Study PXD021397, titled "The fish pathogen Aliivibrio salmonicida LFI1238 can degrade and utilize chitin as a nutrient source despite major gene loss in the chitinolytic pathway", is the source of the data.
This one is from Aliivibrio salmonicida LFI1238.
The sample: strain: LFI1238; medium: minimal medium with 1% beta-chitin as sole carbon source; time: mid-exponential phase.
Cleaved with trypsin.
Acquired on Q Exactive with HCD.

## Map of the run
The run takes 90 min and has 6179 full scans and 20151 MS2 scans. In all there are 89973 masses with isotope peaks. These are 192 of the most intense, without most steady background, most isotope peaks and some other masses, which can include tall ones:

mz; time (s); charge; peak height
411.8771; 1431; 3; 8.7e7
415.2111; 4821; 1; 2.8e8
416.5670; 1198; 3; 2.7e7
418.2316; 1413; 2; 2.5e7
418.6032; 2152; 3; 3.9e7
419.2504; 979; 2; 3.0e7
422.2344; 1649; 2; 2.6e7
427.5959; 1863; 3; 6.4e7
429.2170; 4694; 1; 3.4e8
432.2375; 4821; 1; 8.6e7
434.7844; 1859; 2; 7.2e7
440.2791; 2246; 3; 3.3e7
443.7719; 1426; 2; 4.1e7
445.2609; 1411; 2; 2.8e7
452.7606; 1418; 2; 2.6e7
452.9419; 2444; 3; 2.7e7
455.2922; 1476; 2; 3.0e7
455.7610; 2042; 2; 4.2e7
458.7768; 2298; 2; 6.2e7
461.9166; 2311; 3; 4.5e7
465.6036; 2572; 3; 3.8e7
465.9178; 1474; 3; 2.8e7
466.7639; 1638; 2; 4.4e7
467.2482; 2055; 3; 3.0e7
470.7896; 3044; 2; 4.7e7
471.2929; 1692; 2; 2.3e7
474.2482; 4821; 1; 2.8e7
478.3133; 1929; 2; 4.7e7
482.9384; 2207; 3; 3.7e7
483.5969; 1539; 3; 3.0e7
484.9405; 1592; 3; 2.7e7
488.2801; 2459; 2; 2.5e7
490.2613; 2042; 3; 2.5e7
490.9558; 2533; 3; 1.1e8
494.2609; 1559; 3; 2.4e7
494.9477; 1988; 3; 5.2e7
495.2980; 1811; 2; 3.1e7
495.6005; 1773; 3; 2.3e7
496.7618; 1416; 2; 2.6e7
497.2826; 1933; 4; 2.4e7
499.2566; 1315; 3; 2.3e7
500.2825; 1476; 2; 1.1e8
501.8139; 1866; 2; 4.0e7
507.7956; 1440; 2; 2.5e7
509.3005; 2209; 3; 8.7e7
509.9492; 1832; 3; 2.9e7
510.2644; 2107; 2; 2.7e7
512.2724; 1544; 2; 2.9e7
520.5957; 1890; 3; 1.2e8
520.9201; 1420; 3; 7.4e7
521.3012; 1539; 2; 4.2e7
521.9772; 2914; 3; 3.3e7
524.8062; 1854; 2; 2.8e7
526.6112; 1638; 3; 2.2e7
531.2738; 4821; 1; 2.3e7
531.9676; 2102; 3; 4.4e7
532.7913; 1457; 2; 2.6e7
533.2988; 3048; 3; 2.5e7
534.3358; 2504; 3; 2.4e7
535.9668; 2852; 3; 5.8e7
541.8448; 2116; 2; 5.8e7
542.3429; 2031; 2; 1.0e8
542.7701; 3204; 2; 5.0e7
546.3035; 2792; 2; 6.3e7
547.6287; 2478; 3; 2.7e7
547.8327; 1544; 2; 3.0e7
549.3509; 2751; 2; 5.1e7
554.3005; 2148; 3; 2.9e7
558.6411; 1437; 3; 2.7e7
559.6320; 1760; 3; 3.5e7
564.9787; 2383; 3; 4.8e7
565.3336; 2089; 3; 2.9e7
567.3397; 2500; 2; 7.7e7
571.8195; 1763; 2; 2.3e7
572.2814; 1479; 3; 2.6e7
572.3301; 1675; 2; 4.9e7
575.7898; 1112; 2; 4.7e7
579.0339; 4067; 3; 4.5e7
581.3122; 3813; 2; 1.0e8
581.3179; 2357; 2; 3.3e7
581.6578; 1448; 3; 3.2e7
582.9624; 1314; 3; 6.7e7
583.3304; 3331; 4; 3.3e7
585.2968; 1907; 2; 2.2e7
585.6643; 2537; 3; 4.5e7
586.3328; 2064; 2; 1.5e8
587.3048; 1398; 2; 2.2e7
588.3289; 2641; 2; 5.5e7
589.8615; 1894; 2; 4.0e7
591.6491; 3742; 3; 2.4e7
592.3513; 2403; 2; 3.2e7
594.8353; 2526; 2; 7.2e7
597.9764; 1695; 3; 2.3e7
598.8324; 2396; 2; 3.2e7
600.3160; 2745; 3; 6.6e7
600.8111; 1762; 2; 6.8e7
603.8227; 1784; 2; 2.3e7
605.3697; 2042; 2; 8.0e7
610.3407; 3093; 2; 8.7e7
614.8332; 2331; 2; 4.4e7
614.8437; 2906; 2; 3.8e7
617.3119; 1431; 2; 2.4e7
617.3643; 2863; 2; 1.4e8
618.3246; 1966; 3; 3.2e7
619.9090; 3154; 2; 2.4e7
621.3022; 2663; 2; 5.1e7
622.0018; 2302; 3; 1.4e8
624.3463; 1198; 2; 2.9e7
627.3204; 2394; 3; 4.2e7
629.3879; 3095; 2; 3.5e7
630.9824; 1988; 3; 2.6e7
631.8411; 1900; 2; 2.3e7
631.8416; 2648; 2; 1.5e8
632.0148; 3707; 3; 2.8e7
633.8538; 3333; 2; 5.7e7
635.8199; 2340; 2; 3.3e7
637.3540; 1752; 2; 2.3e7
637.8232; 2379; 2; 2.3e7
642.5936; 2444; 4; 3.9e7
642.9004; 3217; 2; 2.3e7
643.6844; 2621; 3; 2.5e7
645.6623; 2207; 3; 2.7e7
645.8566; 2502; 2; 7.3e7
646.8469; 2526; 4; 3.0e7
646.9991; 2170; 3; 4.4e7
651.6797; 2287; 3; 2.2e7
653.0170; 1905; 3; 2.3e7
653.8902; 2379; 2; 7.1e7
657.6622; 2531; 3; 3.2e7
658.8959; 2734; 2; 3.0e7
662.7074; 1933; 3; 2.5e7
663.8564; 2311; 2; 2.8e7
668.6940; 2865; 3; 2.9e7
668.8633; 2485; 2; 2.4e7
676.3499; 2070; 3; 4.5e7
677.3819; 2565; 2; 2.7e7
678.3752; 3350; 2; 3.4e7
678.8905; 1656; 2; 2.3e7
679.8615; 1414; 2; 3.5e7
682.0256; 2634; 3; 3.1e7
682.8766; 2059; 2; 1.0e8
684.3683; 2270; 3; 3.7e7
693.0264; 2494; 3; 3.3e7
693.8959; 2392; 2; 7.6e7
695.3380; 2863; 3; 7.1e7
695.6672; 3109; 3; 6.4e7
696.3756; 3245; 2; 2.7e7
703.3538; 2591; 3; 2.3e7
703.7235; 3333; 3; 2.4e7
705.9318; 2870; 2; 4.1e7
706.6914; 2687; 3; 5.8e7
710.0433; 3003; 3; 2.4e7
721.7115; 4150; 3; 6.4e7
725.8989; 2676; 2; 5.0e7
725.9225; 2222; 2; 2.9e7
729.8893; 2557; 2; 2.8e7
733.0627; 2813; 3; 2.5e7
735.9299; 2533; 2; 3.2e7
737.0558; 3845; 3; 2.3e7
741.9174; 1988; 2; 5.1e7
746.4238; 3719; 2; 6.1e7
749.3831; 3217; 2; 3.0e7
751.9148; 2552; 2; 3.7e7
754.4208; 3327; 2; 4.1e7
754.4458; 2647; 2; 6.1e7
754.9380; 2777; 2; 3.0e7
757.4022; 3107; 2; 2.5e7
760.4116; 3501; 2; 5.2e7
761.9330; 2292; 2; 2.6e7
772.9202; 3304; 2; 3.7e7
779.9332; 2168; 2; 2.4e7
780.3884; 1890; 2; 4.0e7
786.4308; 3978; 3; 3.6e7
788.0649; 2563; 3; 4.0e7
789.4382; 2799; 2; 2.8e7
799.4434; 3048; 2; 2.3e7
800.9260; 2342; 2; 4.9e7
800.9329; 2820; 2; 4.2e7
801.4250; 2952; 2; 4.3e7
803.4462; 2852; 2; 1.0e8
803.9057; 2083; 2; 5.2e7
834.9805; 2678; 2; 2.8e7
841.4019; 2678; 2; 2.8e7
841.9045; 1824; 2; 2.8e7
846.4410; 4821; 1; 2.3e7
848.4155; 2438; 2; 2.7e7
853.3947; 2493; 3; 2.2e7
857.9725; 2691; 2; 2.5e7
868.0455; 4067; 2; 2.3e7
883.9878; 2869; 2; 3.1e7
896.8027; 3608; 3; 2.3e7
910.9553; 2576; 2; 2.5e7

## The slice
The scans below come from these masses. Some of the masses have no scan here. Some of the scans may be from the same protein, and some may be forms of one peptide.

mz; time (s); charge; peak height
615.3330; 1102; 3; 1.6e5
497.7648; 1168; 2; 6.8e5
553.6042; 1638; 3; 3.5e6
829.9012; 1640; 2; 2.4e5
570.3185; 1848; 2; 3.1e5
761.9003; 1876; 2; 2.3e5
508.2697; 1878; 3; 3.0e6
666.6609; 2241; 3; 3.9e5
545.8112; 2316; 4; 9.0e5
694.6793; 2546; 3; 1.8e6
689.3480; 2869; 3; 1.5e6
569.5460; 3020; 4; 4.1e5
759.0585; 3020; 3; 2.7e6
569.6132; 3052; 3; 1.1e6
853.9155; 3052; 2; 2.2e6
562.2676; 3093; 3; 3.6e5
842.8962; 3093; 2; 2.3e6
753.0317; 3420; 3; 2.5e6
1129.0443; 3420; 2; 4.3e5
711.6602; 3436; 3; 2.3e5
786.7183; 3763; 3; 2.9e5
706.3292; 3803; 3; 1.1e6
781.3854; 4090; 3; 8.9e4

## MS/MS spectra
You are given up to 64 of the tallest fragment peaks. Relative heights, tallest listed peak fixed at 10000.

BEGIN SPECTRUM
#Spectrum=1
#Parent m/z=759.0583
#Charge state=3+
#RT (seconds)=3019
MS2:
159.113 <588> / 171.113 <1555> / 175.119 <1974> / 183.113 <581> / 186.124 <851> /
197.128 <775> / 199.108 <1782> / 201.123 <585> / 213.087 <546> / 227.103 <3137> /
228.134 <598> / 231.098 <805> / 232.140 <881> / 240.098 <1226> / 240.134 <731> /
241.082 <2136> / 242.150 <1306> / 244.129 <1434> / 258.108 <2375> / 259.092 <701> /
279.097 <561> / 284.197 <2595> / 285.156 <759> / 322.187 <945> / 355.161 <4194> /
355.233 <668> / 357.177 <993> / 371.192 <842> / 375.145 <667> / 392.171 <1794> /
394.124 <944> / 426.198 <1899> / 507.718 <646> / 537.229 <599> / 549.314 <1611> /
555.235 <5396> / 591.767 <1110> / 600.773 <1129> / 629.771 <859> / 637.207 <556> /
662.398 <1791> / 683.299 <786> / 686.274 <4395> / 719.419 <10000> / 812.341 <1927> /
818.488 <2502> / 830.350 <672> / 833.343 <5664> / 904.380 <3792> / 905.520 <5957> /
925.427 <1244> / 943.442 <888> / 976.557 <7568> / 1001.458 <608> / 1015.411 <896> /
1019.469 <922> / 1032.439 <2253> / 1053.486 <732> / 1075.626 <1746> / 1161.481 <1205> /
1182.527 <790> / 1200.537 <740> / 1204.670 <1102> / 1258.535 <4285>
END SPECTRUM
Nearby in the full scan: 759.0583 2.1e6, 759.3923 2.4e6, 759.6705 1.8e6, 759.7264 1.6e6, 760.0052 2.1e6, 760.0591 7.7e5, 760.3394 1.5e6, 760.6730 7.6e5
Matched peaks:
| m/z | ion |
|---|---|
| 175.119 | y1 |
| 186.124 | internal GK |
| 228.134 | internal IN |
| 231.098 | a2 |
| 240.098 | internal EQ-H2O |
| 241.082 | b2-H2O |
| 242.150 | internal LQ |
| 244.129 | internal SVG |
| 258.108 | internal EQ |
| 259.092 | b2 |
| 285.156 | internal GIN |
| 322.187 | y2 |
| 357.177 | internal QEV |
| 371.192 | internal QEL |
| 426.198 | b4-H2O |
| 549.314 | y4 |
| 555.235 | b5-H2O |
| 591.767 | b10-H2O 2+ |
| 600.773 | b10 2+ |
| 662.398 | y5 |
| 683.299 | b6-H2O |
| 719.419 | y6 |
| 812.341 | b7-H2O |
| 818.488 | y7 |
| 830.350 | b7 |
| 905.520 | y8 |
| 925.427 | b8-H2O |
| 943.442 | b8 |
| 976.557 | y9 |
| 1053.486 | b9-H2O |
| 1075.626 | y10 |
| 1182.527 | b10-H2O |
| 1200.537 | b10 |
| 1204.670 | y11 |
Match: EEGKEQELQEVASVGINLFR (secure, 99%)
Source protein: Methionine--tRNA ligase (metG, B6EIY5)
Probable second peptide in the scan: GLLAGDYDDVPEQAFMYC(cam)GR, charge 3, m/z 759.67; its peaks: b2 171.113, y2 232.140, b3 284.197, b4 355.233, y3 392.171, y5 686.274, y6 833.343, y7 904.380, b10 1019.469, y8 1032.439, y9 1161.481, y10 1258.535

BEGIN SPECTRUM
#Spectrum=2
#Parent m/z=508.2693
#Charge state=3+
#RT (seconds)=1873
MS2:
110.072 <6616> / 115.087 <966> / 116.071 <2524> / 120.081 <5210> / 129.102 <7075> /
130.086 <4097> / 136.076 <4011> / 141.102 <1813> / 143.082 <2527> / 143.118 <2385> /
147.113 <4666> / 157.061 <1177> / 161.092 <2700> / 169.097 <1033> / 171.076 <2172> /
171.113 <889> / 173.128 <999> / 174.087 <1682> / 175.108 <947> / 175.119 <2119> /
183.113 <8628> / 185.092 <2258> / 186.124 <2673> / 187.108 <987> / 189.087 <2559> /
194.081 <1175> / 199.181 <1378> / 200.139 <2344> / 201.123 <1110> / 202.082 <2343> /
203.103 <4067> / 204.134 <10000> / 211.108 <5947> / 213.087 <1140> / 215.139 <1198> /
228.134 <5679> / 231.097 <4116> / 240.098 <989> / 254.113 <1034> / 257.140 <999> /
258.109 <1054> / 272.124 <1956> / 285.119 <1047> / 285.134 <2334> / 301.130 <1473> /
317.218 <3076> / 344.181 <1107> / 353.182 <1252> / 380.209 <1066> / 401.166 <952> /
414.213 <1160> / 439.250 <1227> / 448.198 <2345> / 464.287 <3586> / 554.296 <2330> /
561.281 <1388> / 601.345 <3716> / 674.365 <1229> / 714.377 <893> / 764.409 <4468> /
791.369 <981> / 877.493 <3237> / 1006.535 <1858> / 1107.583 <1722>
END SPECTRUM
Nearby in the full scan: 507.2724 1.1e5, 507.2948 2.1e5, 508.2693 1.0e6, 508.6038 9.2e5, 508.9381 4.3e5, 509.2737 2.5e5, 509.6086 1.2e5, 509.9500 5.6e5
Matched peaks:
| m/z | ion |
|---|---|
| 110.072 | imm H |
| 120.081 | imm F |
| 129.102 | y1-H2O |
| 130.086 | y1-NH3 |
| 136.076 | imm Y |
| 143.118 | internal IG-CO |
| 147.113 | y1 |
| 161.092 | internal ST-CO |
| 171.076 | internal ST-H2O |
| 171.113 | internal IG |
| 174.087 | internal NS-CO |
| 175.108 | internal TT-CO |
| 185.092 | internal TT-H2O |
| 186.124 | y2-H2O |
| 187.108 | y2-NH3 |
| 189.087 | internal ST |
| 200.139 | a2 |
| 202.082 | internal NS |
| 203.103 | internal TT |
| 204.134 | y2 |
| 211.108 | b2-NH3 |
| 213.087 | internal TE-H2O |
| 228.134 | b2 |
| 231.097 | internal TE |
| 257.140 | internal HF-CO |
| 285.134 | internal HF |
| 301.130 | internal YH |
| 317.218 | y3 |
| 344.181 | internal TEL |
| 414.213 | internal LYH |
| 439.250 | y7 2+ |
| 448.198 | internal YHF |
| 464.287 | y4 |
| 554.296 | y9 2+ |
| 561.281 | internal LYHF |
| 601.345 | y5 |
| 764.409 | y6 |
| 877.493 | y7 |
| 1006.535 | y8 |
| 1107.583 | y9 |
Match: LNSTTELYHFIGK (secure, 99%)
Source protein: Methionine--tRNA ligase (metG, B6EIY5)

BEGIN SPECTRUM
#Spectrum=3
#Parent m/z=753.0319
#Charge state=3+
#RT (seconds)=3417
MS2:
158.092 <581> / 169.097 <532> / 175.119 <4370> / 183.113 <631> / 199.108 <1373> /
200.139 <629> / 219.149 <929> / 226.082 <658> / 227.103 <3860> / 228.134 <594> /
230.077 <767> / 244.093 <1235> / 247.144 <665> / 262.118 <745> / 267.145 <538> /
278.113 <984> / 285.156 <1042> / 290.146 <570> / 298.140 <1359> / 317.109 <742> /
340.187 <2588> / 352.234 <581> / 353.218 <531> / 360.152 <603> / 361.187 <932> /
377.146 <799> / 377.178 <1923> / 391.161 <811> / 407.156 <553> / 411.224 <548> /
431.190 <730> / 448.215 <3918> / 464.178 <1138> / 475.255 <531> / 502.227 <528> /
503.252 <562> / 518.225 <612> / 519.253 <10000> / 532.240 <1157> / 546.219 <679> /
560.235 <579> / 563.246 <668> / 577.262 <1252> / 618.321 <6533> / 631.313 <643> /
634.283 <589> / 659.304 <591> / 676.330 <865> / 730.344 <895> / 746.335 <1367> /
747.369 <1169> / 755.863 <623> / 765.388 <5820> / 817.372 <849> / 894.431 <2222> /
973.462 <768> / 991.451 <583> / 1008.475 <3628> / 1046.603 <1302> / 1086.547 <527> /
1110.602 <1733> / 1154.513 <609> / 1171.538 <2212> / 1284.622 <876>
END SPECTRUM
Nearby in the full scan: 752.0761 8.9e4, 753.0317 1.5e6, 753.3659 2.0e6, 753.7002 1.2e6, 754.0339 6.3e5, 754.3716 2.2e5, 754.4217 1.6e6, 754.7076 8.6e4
Matched peaks:
| m/z | ion |
|---|---|
| 158.092 | y1-NH3 |
| 169.097 | internal AP |
| 175.119 | y1 |
| 183.113 | b2-H2O |
| 199.108 | internal PE-CO |
| 219.149 | internal FV-CO |
| 226.082 | internal NE-H2O |
| 227.103 | internal PE |
| 230.077 | internal DN |
| 244.093 | internal NE |
| 247.144 | internal FV |
| 262.118 | internal NF |
| 278.113 | internal YN |
| 290.146 | y2 |
| 298.140 | b3-H2O |
| 317.109 | internal SDN |
| 340.187 | internal PEL |
| 360.152 | y3-NH3 |
| 361.187 | internal NFV |
| 377.146 | internal DNF |
| 377.178 | y3 |
| 391.161 | internal NEF |
| 407.156 | internal YNE |
| 411.224 | internal APEL |
| 431.190 | y4-NH3 |
| 448.215 | y4 |
| 464.178 | internal SDNF |
| 502.227 | y5-NH3 |
| 503.252 | internal PELY |
| 519.253 | y5 |
| 560.235 | b5-NH3 |
| 577.262 | b5 |
| 618.321 | y6 |
| 659.304 | b6-NH3 |
| 676.330 | b6 |
| 730.344 | b7-NH3 |
| 746.335 | internal PELYNE |
| 747.369 | b7 |
| 755.863 | y13 2+ |
| 765.388 | y7 |
| 894.431 | y8 |
| 973.462 | b9 |
| 991.451 | y9-NH3 |
| 1008.475 | y9 |
| 1086.547 | b10 |
| 1154.513 | y10-NH3 |
| 1171.538 | y10 |
| 1284.622 | y11 |
Match: LSDNFVAPELYNEFVAASDR (secure, 99%)
Source protein: Methionine--tRNA ligase (metG, B6EIY5)

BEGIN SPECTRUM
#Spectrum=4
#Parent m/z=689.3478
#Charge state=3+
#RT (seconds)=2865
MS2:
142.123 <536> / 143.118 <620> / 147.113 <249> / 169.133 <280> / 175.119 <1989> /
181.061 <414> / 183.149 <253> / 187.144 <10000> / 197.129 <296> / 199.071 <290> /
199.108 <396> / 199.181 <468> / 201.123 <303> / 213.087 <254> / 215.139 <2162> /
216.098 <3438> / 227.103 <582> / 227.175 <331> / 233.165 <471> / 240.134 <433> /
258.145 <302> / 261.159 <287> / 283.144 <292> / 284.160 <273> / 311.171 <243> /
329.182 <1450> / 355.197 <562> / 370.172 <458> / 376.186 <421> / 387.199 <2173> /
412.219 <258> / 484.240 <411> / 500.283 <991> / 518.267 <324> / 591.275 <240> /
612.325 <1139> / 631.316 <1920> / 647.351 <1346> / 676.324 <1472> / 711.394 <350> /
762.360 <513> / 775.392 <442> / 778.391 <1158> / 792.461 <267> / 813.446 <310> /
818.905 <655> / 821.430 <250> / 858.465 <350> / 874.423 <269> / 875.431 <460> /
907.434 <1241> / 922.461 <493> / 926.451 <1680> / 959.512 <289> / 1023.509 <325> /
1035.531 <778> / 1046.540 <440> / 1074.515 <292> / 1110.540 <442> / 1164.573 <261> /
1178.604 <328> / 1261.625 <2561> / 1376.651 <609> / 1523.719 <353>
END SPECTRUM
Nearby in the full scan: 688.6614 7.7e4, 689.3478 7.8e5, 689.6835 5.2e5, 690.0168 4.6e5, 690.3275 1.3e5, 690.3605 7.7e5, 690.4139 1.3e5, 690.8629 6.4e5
Matched peaks:
| m/z | ion |
|---|---|
| 175.119 | y1 |
| 187.144 | a2 |
| 197.129 | b2-H2O |
| 199.108 | internal PE-CO |
| 201.123 | internal IS |
| 213.087 | internal DP |
| 215.139 | b2 |
| 216.098 | internal SQ |
| 227.103 | internal PE |
| 233.165 | internal LF-CO |
| 240.134 | internal EK-H2O |
| 258.145 | internal EK |
| 261.159 | internal LF |
| 284.160 | b3-H2O |
| 311.171 | internal ISQ-H2O |
| 329.182 | internal ISQ |
| 355.197 | internal PEK |
| 370.172 | y3-NH3 |
| 376.186 | internal LFD |
| 387.199 | y3 |
| 412.219 | b4-H2O |
| 484.240 | internal PEKE |
| 500.283 | y4 |
| 518.267 | y8 2+ |
| 631.316 | y10 2+ |
| 647.351 | y5 |
| 762.360 | y12 2+ |
| 778.391 | y6 |
| 818.905 | y13 2+ |
| 874.423 | y14-NH3 2+ |
| 907.434 | y7 |
| 926.451 | y15 2+ |
| 1035.531 | y8 |
| 1164.573 | y9 |
| 1261.625 | y10 |
| 1376.651 | y11 |
| 1523.719 | y12 |
Match: TISQLFDPEKEMFLPDR (secure, 99%)
Source protein: Methionine--tRNA ligase (metG, B6EIY5)

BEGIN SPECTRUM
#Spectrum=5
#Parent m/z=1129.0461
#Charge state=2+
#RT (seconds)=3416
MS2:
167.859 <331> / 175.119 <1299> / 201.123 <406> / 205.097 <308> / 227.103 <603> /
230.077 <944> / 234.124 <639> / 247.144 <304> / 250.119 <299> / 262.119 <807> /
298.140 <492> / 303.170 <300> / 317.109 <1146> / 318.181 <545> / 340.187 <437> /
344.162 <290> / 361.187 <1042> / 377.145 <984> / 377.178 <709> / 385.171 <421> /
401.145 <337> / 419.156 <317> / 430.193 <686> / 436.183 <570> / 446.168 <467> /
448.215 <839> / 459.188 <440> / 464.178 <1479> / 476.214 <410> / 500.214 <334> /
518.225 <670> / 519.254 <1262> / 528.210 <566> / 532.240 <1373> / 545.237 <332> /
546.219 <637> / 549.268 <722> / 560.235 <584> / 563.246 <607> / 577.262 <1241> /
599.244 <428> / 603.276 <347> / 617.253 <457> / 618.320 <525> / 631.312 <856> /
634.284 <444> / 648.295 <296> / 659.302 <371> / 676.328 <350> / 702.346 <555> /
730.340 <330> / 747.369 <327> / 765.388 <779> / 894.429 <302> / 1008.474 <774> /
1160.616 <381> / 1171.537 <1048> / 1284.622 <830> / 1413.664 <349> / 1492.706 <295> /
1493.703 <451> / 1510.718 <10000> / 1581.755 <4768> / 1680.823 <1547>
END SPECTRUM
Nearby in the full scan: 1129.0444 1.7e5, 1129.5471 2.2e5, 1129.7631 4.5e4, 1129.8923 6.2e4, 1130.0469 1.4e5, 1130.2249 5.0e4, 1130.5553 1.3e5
The same neutral mass as scan 3, at another charge and at about the same time. The peaks in common include scan 3's y4, y5, y6, y7, y8, y9, y10 and y11.
Matched peaks:
| m/z | ion |
|---|---|
| 175.119 | y1 |
| 201.123 | b2 |
| 227.103 | internal PE |
| 230.077 | internal DN |
| 234.124 | internal NF-CO |
| 247.144 | internal FV |
| 262.119 | internal NF |
| 298.140 | b3-H2O |
| 317.109 | internal SDN |
| 318.181 | internal FVA |
| 340.187 | internal PEL |
| 361.187 | internal NFV |
| 377.145 | internal DNF |
| 377.178 | y3 |
| 430.193 | b4 |
| 448.215 | y4 |
| 464.178 | internal SDNF |
| 476.214 | internal DNFV |
| 519.254 | y5 |
| 549.268 | a5 |
| 560.235 | b5-NH3 |
| 577.262 | b5 |
| 618.320 | y6 |
| 659.302 | b6-NH3 |
| 676.328 | b6 |
| 730.340 | b7-NH3 |
| 747.369 | b7 |
| 765.388 | y7 |
| 894.429 | y8 |
| 1008.474 | y9 |
| 1171.537 | y10 |
| 1284.622 | y11 |
| 1413.664 | y12 |
| 1492.706 | b13 |
| 1493.703 | y13-NH3 |
| 1510.718 | y13 |
| 1581.755 | y14 |
| 1680.823 | y15 |
Match: LSDNFVAPELYNEFVAASDR (secure, 99%)
Source protein: Methionine--tRNA ligase (metG, B6EIY5)

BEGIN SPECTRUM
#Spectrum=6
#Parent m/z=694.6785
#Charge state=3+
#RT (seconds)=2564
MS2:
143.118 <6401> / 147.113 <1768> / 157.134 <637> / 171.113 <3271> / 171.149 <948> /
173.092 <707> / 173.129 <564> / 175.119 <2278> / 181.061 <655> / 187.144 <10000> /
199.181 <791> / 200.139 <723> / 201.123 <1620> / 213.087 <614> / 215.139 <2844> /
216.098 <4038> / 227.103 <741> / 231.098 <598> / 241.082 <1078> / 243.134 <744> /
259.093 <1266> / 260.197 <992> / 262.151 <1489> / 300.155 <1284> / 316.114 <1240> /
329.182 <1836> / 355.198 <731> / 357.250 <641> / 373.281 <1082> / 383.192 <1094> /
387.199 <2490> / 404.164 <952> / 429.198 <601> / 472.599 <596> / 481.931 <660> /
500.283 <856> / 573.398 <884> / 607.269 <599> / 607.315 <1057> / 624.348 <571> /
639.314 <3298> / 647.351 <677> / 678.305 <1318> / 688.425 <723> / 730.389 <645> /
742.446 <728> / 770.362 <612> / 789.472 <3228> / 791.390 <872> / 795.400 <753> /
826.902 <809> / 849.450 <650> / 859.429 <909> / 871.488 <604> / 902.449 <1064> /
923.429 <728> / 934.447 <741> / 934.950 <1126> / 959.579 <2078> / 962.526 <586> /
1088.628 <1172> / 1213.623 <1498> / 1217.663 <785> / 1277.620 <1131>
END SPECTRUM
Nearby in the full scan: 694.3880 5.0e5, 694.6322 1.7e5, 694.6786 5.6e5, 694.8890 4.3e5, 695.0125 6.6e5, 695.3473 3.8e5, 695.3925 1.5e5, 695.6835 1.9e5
Compared with scan 4, the neutral mass is about 15.99 Da heavier. The peaks in common include that scan's b2, y1, y3, y4 and y5. Moved by the same mass, divided by the ion's charge: that scan's y7 to 923.429, y10 to 1277.620, y10 2+ to 639.314, y12 2+ to 770.362, y13 2+ to 826.902.
Matched peaks:
| m/z | ion |
|---|---|
| 175.119 | y1 |
| 187.144 | a2 |
| 215.139 | b2 |
| 329.182 | internal ISQ |
| 355.198 | internal PEK |
| 387.199 | y3 |
| 500.283 | y4 |
| 607.315 | y10-CH4SO 2+ |
| 639.314 | y10 2+ |
| 647.351 | y5 |
| 730.389 | y6-CH4SO |
| 770.362 | y12 2+ |
| 826.902 | y13 2+ |
| 859.429 | y7-CH4SO |
| 902.449 | y15-CH4SO 2+ |
| 923.429 | y7 |
| 934.447 | y15 2+ |
| 934.950 | y15 2+ isotope |
| 1213.623 | y10-CH4SO |
| 1277.620 | y10 |
Match: TISQLFDPEKEM(ox)FLPDR (secure, 99%)
Source protein: Methionine--tRNA ligase (metG, B6EIY5)

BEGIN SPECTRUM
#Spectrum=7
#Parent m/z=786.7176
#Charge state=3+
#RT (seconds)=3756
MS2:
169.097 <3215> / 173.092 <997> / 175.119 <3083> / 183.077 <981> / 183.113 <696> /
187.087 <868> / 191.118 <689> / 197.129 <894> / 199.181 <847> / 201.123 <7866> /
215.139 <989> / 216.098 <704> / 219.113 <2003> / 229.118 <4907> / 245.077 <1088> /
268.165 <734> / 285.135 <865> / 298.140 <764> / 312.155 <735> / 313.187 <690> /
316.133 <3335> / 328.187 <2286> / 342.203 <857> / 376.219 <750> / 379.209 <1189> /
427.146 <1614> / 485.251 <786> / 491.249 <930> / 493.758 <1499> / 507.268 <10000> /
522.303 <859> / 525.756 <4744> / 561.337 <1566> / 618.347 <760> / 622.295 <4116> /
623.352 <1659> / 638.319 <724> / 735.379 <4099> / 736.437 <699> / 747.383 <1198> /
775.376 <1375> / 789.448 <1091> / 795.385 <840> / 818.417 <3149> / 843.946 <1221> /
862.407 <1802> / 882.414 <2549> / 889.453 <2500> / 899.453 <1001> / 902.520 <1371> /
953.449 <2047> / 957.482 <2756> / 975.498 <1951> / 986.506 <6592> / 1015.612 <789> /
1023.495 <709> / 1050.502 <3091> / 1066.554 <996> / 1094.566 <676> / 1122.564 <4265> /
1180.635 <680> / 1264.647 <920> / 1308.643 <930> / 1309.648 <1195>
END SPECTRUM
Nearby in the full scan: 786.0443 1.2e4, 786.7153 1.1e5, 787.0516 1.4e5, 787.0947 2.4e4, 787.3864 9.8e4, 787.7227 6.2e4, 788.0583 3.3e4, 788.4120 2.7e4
Matched peaks:
| m/z | ion |
|---|---|
| 169.097 | internal PA |
| 175.119 | y1 |
| 201.123 | a2 |
| 229.118 | b2 |
| 285.135 | internal FH |
| 316.133 | internal PAM(ox) |
| 328.187 | b3 |
| 379.209 | y3 |
| 485.251 | internal FHSL |
| 491.249 | b4 |
| 493.758 | y10-CH4SO 2+ |
| 507.268 | y5 |
| 525.756 | y10 2+ |
| 622.295 | y6 |
| 638.319 | b5 |
| 735.379 | y7 |
| 747.383 | a6 |
| 775.376 | b6 |
| 818.417 | y8-CH4SO |
| 862.407 | b7 |
| 882.414 | y8 |
| 889.453 | y9-CH4SO |
| 953.449 | y9 |
| 957.482 | b8-H2O |
| 975.498 | b8 |
| 986.506 | y10-CH4SO |
| 1050.502 | y10 |
| 1094.566 | a9 |
| 1122.564 | b9 |
| 1308.643 | b10 |
| 1309.648 | b10 isotope |
Match: DIVYFHSLFWPAM(ox)LDGAGFR (secure, 99%)
Source protein: Methionine--tRNA ligase (metG, B6EIY5)
Probable second peptide in the scan: MKDDEWM(ox)DILDTNLTSIFR, charge 3, m/z 787.04; its peaks: y4 522.303, y5 623.352, y6 736.437, y9 1066.554

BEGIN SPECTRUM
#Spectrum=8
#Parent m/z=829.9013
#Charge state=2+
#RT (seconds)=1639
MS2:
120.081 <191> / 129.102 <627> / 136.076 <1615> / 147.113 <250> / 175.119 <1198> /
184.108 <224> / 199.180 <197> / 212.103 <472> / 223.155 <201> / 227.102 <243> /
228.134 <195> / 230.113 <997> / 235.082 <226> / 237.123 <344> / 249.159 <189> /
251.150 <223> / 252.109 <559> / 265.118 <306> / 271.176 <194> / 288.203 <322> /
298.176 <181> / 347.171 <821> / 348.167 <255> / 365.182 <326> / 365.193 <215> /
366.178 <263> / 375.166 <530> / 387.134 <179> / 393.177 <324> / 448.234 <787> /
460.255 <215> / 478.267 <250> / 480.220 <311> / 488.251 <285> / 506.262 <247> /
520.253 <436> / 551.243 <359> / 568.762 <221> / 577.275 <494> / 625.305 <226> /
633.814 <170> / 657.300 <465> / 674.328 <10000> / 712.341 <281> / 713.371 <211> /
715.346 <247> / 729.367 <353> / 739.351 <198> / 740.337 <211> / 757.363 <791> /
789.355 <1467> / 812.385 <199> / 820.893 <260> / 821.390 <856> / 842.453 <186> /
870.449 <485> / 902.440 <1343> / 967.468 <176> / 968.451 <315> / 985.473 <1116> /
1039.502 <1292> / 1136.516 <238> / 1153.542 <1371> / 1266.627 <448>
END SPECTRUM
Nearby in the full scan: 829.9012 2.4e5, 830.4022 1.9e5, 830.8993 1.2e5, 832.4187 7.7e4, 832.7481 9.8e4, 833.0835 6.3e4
Matched peaks:
| m/z | ion |
|---|---|
| 136.076 | imm Y |
| 175.119 | y1 |
| 212.103 | b3-H2O |
| 223.155 | internal HL-CO |
| 227.102 | internal PE |
| 228.134 | internal LN |
| 230.113 | b3 |
| 237.123 | internal TY-CO |
| 251.150 | internal HL |
| 252.109 | internal NH |
| 265.118 | internal TY |
| 271.176 | y2-NH3 |
| 288.203 | y2 |
| 365.182 | a4 |
| 365.193 | internal LNH |
| 366.178 | internal HLD |
| 375.166 | b4-H2O |
| 387.134 | internal PEC(cam) |
| 393.177 | b4 |
| 448.234 | y3 |
| 478.267 | a5 |
| 480.220 | internal NHLD |
| 488.251 | b5-H2O |
| 506.262 | b5 |
| 520.253 | y8 2+ |
| 568.762 | y9-NH3 2+ |
| 577.275 | y4 |
| 625.305 | y10-NH3 2+ |
| 633.814 | y10 2+ |
| 657.300 | y5-NH3 |
| 674.328 | y5 |
| 715.346 | y11 2+ |
| 729.367 | a7 |
| 739.351 | b7-H2O |
| 740.337 | b7-NH3 |
| 757.363 | b7 |
| 789.355 | y6 |
| 820.893 | precursor-H2O 2+ |
| 821.390 | precursor-NH3 2+ |
| 842.453 | a8 |
| 870.449 | b8 |
| 902.440 | y7 |
| 967.468 | b9-H2O |
| 968.451 | b9-NH3 |
| 985.473 | b9 |
| 1039.502 | y8 |
| 1136.516 | y9-NH3 |
| 1153.542 | y9 |
| 1266.627 | y10 |
Match: AGTYLNHLDPEC(cam)LR (secure, 99%)
Source protein: Methionine--tRNA ligase (metG, B6EIY5)

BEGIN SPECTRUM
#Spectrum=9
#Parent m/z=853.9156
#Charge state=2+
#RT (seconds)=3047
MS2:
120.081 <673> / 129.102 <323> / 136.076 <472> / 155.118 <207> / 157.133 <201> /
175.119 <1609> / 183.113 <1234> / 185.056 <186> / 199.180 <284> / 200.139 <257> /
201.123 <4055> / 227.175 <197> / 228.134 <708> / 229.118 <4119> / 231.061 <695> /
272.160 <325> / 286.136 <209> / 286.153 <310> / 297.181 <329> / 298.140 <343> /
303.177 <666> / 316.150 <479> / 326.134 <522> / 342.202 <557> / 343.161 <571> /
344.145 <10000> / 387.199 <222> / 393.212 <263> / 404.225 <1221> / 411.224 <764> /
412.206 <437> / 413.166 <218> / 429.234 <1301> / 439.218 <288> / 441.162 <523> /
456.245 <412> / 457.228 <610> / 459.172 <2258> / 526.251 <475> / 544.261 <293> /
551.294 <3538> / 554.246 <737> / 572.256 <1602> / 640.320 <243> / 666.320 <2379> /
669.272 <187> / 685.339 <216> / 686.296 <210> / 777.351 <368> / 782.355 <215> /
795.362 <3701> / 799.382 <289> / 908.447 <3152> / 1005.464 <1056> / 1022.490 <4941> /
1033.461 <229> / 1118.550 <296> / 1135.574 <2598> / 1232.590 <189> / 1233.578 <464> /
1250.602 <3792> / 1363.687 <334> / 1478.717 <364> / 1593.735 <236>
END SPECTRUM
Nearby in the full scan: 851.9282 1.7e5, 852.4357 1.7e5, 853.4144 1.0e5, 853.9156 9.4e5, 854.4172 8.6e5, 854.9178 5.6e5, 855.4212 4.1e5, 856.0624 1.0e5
Matched peaks:
| m/z | ion |
|---|---|
| 120.081 | imm F |
| 175.119 | y1 |
| 200.139 | internal LN-CO |
| 201.123 | a2 |
| 228.134 | internal LN |
| 229.118 | b2 |
| 231.061 | internal DD |
| 286.153 | y2-NH3 |
| 303.177 | y2 |
| 316.150 | a3 |
| 326.134 | b3-H2O |
| 342.202 | internal IDL |
| 343.161 | internal DLN |
| 344.145 | b3 |
| 387.199 | y3-NH3 |
| 404.225 | y3 |
| 429.234 | a4 |
| 439.218 | b4-H2O |
| 456.245 | internal IDLN |
| 457.228 | b4 |
| 459.172 | internal DDID |
| 544.261 | a5 |
| 551.294 | y4 |
| 554.246 | b5-H2O |
| 572.256 | b5 |
| 666.320 | y5 |
| 685.339 | b6 |
| 777.351 | y6-H2O |
| 782.355 | b7-NH3 |
| 795.362 | y6 |
| 799.382 | b7 |
| 908.447 | y7 |
| 1005.464 | y8-NH3 |
| 1022.490 | y8 |
| 1118.550 | y9-NH3 |
| 1135.574 | y9 |
| 1232.590 | y10-H2O |
| 1233.578 | y10-NH3 |
| 1250.602 | y10 |
| 1363.687 | y11 |
| 1478.717 | y12 |
| 1593.735 | y13 |
Match: IDDIDLNLEDFTQR (secure, 99%)
Source protein: Methionine--tRNA ligase (metG, B6EIY5)

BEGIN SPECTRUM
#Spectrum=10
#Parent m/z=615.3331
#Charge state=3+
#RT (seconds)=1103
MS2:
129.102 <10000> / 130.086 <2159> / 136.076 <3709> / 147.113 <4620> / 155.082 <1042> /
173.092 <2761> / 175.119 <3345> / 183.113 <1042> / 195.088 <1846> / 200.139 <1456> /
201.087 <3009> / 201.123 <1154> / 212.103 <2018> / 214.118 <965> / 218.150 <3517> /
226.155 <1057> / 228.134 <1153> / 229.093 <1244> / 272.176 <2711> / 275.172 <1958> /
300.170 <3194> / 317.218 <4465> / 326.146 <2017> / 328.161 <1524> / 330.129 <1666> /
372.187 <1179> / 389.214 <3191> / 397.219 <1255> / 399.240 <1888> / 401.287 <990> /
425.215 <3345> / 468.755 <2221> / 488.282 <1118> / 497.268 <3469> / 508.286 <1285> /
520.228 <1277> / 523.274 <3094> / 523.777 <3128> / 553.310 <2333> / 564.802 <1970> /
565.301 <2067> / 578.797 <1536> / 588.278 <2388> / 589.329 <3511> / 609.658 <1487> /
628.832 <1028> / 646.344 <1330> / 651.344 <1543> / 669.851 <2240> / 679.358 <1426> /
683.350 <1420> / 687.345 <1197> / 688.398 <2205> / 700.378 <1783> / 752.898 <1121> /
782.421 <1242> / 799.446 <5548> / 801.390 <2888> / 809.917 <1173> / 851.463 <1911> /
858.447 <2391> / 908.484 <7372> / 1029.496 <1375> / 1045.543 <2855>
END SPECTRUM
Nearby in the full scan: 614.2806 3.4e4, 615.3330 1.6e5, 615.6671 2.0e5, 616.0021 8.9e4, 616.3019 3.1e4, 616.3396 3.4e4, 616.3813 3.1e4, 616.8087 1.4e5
Matched peaks:
| m/z | ion |
|---|---|
| 129.102 | y1-H2O |
| 130.086 | y1-NH3 |
| 136.076 | imm Y |
| 147.113 | y1 |
| 195.088 | internal HG |
| 200.139 | y2-H2O |
| 201.123 | y2-NH3 |
| 212.103 | internal PN |
| 214.118 | internal NV |
| 218.150 | y2 |
| 226.155 | b2 |
| 229.093 | internal NN |
| 275.172 | y3 |
| 326.146 | internal PNN |
| 328.161 | internal NNV |
| 372.187 | y4-NH3 |
| 389.214 | y4 |
| 425.215 | internal PNNV |
| 468.755 | b8 2+ |
| 488.282 | y5 |
| 497.268 | b9 2+ |
| 523.274 | y10 2+ |
| 523.777 | y10 2+ isotope |
| 553.310 | b5 |
| 578.797 | b10 2+ |
| 589.329 | y6 |
| 609.658 | precursor-NH3 3+ |
| 646.344 | y12 2+ |
| 669.851 | b12-H2O 2+ |
| 683.350 | b6-NH3 |
| 688.398 | y7 |
| 700.378 | b6 |
| 752.898 | y14 2+ |
| 782.421 | b7-NH3 |
| 799.446 | b7 |
| 809.917 | y15 2+ |
| 851.463 | y8 |
| 858.447 | y16 2+ |
| 908.484 | y9 |
| 1045.543 | y10 |
Match: KPNNVFVHGYVTVNGAK (secure, 99%)
Source protein: Methionine--tRNA ligase (metG, B6EIY5)

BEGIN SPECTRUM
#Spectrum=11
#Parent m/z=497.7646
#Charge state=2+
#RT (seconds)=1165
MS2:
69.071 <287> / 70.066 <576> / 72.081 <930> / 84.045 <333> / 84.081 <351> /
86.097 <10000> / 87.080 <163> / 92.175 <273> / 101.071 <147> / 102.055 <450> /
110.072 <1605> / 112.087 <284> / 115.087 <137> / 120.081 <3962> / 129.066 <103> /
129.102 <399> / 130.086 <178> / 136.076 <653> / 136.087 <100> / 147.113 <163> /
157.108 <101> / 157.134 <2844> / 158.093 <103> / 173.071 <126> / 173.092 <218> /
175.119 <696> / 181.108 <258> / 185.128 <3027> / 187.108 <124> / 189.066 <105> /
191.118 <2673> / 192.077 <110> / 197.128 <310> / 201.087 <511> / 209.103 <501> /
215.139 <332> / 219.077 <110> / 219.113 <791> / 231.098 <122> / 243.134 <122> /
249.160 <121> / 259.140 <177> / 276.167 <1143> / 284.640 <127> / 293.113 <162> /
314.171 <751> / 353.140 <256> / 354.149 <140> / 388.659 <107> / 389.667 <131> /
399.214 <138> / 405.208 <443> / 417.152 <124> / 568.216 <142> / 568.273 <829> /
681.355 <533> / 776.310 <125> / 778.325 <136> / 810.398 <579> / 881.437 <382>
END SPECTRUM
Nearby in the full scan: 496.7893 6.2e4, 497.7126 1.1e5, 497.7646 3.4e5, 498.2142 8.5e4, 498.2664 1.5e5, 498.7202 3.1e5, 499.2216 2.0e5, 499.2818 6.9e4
Matched peaks:
| m/z | ion |
|---|---|
| 84.045 | imm E-H2O |
| 86.097 | imm L/I |
| 102.055 | imm E |
| 112.087 | imm R-NH3 |
| 136.076 | imm Y |
| 157.108 | y1-H2O |
| 157.134 | a2 |
| 158.093 | y1-NH3 |
| 173.092 | internal AE-CO |
| 175.119 | y1 |
| 185.128 | b2 |
| 201.087 | internal AE |
| 215.139 | internal EL-CO |
| 231.098 | internal ET |
| 243.134 | internal EL |
| 259.140 | y2-NH3 |
| 276.167 | y2 |
| 284.640 | y4 2+ |
| 293.113 | internal YE |
| 314.171 | b3 |
| 405.208 | y3 |
| 568.273 | y4 |
| 681.355 | y5 |
| 810.398 | y6 |
| 881.437 | y7 |
Match: IAELYETR (secure, 99%)
Source protein: Methionine--tRNA ligase (metG, B6EIY5)

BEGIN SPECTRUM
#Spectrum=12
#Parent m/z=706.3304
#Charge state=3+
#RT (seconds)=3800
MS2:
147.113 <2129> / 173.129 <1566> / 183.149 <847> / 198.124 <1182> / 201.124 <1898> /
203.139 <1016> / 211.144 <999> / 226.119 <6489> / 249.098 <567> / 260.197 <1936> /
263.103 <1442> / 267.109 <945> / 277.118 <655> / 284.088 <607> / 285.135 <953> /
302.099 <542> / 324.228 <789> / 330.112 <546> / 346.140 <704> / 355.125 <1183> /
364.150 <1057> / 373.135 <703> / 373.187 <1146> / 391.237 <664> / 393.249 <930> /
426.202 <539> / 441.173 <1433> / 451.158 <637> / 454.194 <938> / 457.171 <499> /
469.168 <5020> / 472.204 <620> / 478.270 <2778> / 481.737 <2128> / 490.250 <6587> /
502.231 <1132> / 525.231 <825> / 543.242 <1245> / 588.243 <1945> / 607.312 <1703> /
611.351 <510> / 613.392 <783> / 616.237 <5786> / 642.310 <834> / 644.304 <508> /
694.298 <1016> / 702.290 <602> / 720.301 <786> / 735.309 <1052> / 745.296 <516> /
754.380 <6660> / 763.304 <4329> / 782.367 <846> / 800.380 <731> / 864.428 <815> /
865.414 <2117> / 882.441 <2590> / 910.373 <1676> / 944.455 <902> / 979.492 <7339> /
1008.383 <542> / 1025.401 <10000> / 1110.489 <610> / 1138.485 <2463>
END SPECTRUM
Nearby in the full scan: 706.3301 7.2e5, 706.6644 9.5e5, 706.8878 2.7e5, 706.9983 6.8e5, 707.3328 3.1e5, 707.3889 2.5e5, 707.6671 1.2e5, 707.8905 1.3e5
Matched peaks:
| m/z | ion |
|---|---|
| 147.113 | y1 |
| 183.149 | internal LP-CO |
| 198.124 | internal PQ-CO |
| 211.144 | internal LP |
| 226.119 | internal PQ |
| 249.098 | internal EH-H2O |
| 260.197 | y2 |
| 263.103 | internal FD |
| 267.109 | internal EH |
| 277.118 | internal FE |
| 285.135 | internal HF |
| 346.140 | internal FES-H2O |
| 364.150 | internal FES |
| 373.187 | internal PQF |
| 391.237 | y3 |
| 441.173 | a4 |
| 451.158 | b4-H2O |
| 469.168 | b4 |
| 478.270 | y4 |
| 481.737 | y8-NH3 2+ |
| 490.250 | y8 2+ |
| 502.231 | internal PQFE |
| 588.243 | a5 |
| 607.312 | y5 |
| 616.237 | b5 |
| 720.301 | internal PQFESM |
| 735.309 | a6 |
| 745.296 | b6-H2O |
| 754.380 | y6 |
| 763.304 | b6 |
| 864.428 | y7-H2O |
| 865.414 | y7-NH3 |
| 882.441 | y7 |
| 910.373 | b7 |
| 979.492 | y8 |
| 1025.401 | b8 |
| 1110.489 | a9 |
| 1138.485 | b9 |
Match: DSEHFFFDLPQFESMLK (secure, 99%)
Source protein: Methionine--tRNA ligase (metG, B6EIY5)
Probable second peptide in the scan: EGDAVAVGTPLLSLA, charge 2, m/z 706.89; its peaks: y2 203.139, b3 302.099, b4 373.135, b5 472.204, b6 543.242, y6 613.392, b7 642.310, b9 800.380

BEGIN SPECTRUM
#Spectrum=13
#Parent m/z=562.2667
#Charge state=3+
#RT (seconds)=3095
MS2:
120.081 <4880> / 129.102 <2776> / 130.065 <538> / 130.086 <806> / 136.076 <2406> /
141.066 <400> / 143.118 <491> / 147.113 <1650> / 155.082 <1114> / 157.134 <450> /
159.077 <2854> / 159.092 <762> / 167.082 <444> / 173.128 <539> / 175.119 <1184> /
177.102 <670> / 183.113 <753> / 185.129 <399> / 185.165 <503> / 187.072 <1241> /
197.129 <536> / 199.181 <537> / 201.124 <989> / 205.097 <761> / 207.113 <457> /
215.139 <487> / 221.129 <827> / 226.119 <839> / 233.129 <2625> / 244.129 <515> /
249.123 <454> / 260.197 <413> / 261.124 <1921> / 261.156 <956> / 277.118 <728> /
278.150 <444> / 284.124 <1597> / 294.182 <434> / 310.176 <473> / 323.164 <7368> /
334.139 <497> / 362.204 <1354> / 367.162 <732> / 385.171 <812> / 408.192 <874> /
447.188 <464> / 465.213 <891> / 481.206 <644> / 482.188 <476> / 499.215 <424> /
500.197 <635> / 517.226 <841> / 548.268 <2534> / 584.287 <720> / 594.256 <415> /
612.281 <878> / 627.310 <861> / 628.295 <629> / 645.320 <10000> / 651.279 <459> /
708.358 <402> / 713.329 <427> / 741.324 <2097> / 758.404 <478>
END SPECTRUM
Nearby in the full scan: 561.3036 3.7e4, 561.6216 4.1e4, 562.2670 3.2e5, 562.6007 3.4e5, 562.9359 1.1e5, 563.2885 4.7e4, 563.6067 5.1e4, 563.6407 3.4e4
Matched peaks:
| m/z | ion |
|---|---|
| 120.081 | imm F |
| 129.102 | y1-H2O |
| 130.086 | y1-NH3 |
| 136.076 | imm Y |
| 147.113 | y1 |
| 155.082 | internal PG |
| 159.077 | a2 |
| 177.102 | internal FG-CO |
| 187.072 | b2 |
| 205.097 | internal FG |
| 233.129 | internal PY-CO |
| 244.129 | y2-NH3 |
| 249.123 | internal FE-CO |
| 261.124 | internal PY |
| 261.156 | y2 |
| 277.118 | internal FE |
| 284.124 | b3 |
| 323.164 | y6 2+ |
| 334.139 | internal GFE |
| 362.204 | y3 |
| 385.171 | internal PGET |
| 408.192 | internal PYF |
| 447.188 | b4 |
| 465.213 | internal PYFG |
| 481.206 | internal FGFE |
| 499.215 | internal PGETN |
| 548.268 | y5 |
| 594.256 | b5 |
| 612.281 | internal PYFGF |
| 627.310 | y6-H2O |
| 628.295 | y6-NH3 |
| 645.320 | y6 |
| 651.279 | b6 |
| 741.324 | internal PYFGFE |
| 758.404 | y7 |
Match: DAPYFGFEIPGETNK (secure, 99%)
Source protein: Methionine--tRNA ligase (metG, B6EIY5)

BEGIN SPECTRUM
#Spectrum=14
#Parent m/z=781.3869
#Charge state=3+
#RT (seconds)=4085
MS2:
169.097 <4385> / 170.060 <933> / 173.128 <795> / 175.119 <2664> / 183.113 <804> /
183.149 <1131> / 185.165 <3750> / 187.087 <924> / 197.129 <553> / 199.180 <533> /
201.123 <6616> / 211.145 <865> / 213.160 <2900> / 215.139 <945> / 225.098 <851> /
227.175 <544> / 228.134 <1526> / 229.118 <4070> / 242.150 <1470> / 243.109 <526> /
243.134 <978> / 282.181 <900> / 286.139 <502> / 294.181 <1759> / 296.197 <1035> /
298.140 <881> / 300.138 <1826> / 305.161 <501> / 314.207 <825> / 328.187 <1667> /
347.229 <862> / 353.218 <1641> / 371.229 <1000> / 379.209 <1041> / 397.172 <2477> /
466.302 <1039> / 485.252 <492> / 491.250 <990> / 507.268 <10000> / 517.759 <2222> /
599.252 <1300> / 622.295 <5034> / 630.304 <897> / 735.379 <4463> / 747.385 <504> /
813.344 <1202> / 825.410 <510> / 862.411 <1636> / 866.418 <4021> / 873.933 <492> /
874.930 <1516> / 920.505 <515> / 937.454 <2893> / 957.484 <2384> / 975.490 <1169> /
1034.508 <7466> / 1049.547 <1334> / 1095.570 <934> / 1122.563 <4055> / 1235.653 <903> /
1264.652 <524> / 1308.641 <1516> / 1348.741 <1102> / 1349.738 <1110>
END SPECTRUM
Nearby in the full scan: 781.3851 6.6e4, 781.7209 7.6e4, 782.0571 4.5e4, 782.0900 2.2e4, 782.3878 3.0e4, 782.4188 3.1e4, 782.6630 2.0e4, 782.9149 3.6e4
Against scan 7, the neutral mass is about 15.99 Da lighter. Shared peaks include scan 7's b8, b9, b10, y1, y3, y5, y6 and y7. Moved by the same mass, divided by the ion's charge: scan 7's y8 to 866.418, y9 to 937.454, y10 to 1034.508, y10 2+ to 517.759.
Matched peaks:
| m/z | ion |
|---|---|
| 169.097 | internal PA |
| 175.119 | y1 |
| 185.165 | internal IV-CO |
| 201.123 | a2 |
| 213.160 | internal IV |
| 225.098 | internal HS |
| 229.118 | b2 |
| 286.139 | internal LDG |
| 300.138 | internal PAM |
| 305.161 | y2-NH3 |
| 328.187 | b3 |
| 379.209 | y3 |
| 485.252 | internal FHSL |
| 491.250 | b4 |
| 507.268 | y5 |
| 517.759 | y10 2+ |
| 622.295 | y6 |
| 735.379 | y7 |
| 862.411 | b7 |
| 866.418 | y8 |
| 937.454 | y9 |
| 957.484 | b8-H2O |
| 975.490 | b8 |
| 1034.508 | y10 |
| 1122.563 | b9 |
| 1308.641 | b10 |
Match: DIVYFHSLFWPAMLDGAGFR (secure, 99%)
Source protein: Methionine--tRNA ligase (metG, B6EIY5)

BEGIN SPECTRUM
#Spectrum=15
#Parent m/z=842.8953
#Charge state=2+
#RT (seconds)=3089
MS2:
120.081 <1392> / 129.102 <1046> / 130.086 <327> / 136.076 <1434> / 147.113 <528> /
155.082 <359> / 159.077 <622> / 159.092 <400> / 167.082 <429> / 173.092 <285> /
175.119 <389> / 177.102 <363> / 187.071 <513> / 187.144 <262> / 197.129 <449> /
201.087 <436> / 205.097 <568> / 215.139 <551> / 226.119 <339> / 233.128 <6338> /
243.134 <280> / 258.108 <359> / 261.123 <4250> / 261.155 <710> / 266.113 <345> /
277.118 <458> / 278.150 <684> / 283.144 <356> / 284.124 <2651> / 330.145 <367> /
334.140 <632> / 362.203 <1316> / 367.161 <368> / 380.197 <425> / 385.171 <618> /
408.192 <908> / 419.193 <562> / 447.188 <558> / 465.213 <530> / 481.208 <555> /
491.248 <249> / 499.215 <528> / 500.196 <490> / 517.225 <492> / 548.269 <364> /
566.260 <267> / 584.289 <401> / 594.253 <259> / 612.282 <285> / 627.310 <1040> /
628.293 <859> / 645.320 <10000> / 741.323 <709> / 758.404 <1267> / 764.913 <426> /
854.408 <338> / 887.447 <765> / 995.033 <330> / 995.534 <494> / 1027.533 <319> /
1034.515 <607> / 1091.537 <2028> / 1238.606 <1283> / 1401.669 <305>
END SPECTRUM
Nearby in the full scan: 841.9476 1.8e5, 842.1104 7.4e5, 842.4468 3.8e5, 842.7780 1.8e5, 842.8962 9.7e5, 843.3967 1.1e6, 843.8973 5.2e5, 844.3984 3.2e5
The same neutral mass as scan 13, in a different charge state and at about the same time. Recurring here: scan 13's b4, b5, y1, y2, y3, y5, y6 and y7.
Matched peaks:
| m/z | ion |
|---|---|
| 120.081 | imm F |
| 129.102 | y1-H2O |
| 130.086 | y1-NH3 |
| 136.076 | imm Y |
| 147.113 | y1 |
| 155.082 | internal PG |
| 159.077 | a2 |
| 177.102 | internal FG-CO |
| 187.071 | b2 |
| 205.097 | internal FG |
| 215.139 | internal EI-CO |
| 233.128 | internal PY-CO |
| 243.134 | internal EI |
| 261.123 | internal PY |
| 261.155 | y2 |
| 266.113 | b3-H2O |
| 277.118 | internal FE |
| 284.124 | b3 |
| 334.140 | internal GFE |
| 362.203 | y3 |
| 385.171 | internal PGET |
| 408.192 | internal PYF |
| 419.193 | a4 |
| 447.188 | b4 |
| 465.213 | internal PYFG |
| 481.208 | internal FGFE |
| 491.248 | y4 |
| 499.215 | internal PGETN |
| 548.269 | y5 |
| 566.260 | a5 |
| 594.253 | b5 |
| 612.282 | internal PYFGF |
| 627.310 | y6-H2O |
| 628.293 | y6-NH3 |
| 645.320 | y6 |
| 741.323 | internal PYFGFE |
| 758.404 | y7 |
| 887.447 | y8 |
| 1034.515 | y9 |
| 1091.537 | y10 |
| 1238.606 | y11 |
| 1401.669 | y12 |
Match: DAPYFGFEIPGETNK (secure, 99%)
Source protein: Methionine--tRNA ligase (metG, B6EIY5)

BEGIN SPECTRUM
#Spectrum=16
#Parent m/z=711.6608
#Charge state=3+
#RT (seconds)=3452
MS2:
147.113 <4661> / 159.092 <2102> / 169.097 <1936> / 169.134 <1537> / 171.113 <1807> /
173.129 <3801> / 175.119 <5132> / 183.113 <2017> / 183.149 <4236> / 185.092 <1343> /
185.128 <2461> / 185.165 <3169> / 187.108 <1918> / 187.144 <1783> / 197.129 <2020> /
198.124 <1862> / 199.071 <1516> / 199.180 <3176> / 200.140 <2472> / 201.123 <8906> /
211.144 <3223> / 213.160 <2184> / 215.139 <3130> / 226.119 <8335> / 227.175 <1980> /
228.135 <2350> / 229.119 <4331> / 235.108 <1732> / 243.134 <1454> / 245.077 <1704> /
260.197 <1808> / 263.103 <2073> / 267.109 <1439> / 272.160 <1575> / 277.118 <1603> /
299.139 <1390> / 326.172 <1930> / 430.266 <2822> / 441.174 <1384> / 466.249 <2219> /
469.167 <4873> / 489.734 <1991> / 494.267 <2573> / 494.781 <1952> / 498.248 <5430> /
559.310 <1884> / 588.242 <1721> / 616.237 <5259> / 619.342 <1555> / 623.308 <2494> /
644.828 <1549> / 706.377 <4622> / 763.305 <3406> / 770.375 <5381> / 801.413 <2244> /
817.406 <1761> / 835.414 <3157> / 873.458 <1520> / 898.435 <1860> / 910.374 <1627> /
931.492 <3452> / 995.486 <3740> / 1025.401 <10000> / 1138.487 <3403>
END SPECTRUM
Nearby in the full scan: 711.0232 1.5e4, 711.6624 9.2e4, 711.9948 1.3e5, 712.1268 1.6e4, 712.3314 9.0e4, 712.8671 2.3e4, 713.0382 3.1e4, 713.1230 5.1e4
Relative to scan 12, this peptide measures about 15.99 Da heavier. The peaks in common include scan 12's b4, b5, b6, b7, b8, b9, y1 and y2. Shifted by that mass: scan 12's y4 to 494.267, y5 to 623.308, y6 to 770.375, y7 to 898.435, y8 to 995.486.
Matched peaks:
| m/z | ion |
|---|---|
| 147.113 | y1 |
| 260.197 | y2 |
| 326.172 | internal DLP |
| 430.266 | y4-CH4SO |
| 441.174 | a4 |
| 466.249 | y8-CH4SO 2+ |
| 469.167 | b4 |
| 489.734 | y8-NH3 2+ |
| 494.267 | y4 |
| 498.248 | y8 2+ |
| 559.310 | y5-CH4SO |
| 588.242 | a5 |
| 616.237 | b5 |
| 623.308 | y5 |
| 706.377 | y6-CH4SO |
| 763.305 | b6 |
| 770.375 | y6 |
| 898.435 | y7 |
| 910.374 | b7 |
| 931.492 | y8-CH4SO |
| 995.486 | y8 |
| 1025.401 | b8 |
| 1138.487 | b9 |
Match: DSEHFFFDLPQFESM(ox)LK (secure, 99%)
Source protein: Methionine--tRNA ligase (metG, B6EIY5)

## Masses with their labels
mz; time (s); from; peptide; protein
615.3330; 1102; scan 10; KPNNVFVHGYVTVNGAK; metG
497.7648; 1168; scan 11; IAELYETR; metG
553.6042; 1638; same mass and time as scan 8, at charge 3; AGTYLNHLDPEC(cam)LR; metG
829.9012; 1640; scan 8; AGTYLNHLDPEC(cam)LR; metG
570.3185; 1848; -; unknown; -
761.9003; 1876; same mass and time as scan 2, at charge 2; LNSTTELYHFIGK; metG
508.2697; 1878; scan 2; LNSTTELYHFIGK; metG
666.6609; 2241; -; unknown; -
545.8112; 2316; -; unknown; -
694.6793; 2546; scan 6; TISQLFDPEKEM(ox)FLPDR; metG
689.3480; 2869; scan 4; TISQLFDPEKEMFLPDR; metG
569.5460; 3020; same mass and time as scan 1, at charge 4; EEGKEQELQEVASVGINLFR; metG
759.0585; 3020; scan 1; EEGKEQELQEVASVGINLFR; metG
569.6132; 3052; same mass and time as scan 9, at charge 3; IDDIDLNLEDFTQR; metG
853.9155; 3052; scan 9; IDDIDLNLEDFTQR; metG
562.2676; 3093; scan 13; DAPYFGFEIPGETNK; metG
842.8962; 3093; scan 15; DAPYFGFEIPGETNK; metG
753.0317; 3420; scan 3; LSDNFVAPELYNEFVAASDR; metG
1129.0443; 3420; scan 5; LSDNFVAPELYNEFVAASDR; metG
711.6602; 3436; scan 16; DSEHFFFDLPQFESM(ox)LK; metG
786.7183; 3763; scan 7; DIVYFHSLFWPAM(ox)LDGAGFR; metG
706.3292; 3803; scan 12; DSEHFFFDLPQFESMLK; metG
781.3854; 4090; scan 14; DIVYFHSLFWPAMLDGAGFR; metG

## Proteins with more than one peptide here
- Scans 1, 2, 3, 4, 5, 6, 7, 8, 9, 10, 11, 12, 13, 14, 15 and 16: 11 peptides of Methionine--tRNA ligase (metG, B6EIY5). These scans cover residues 124-140, 187-203, 235-249, 283-332, 343-356, 367-380, 408-435 and 466-485 of its 686 residues.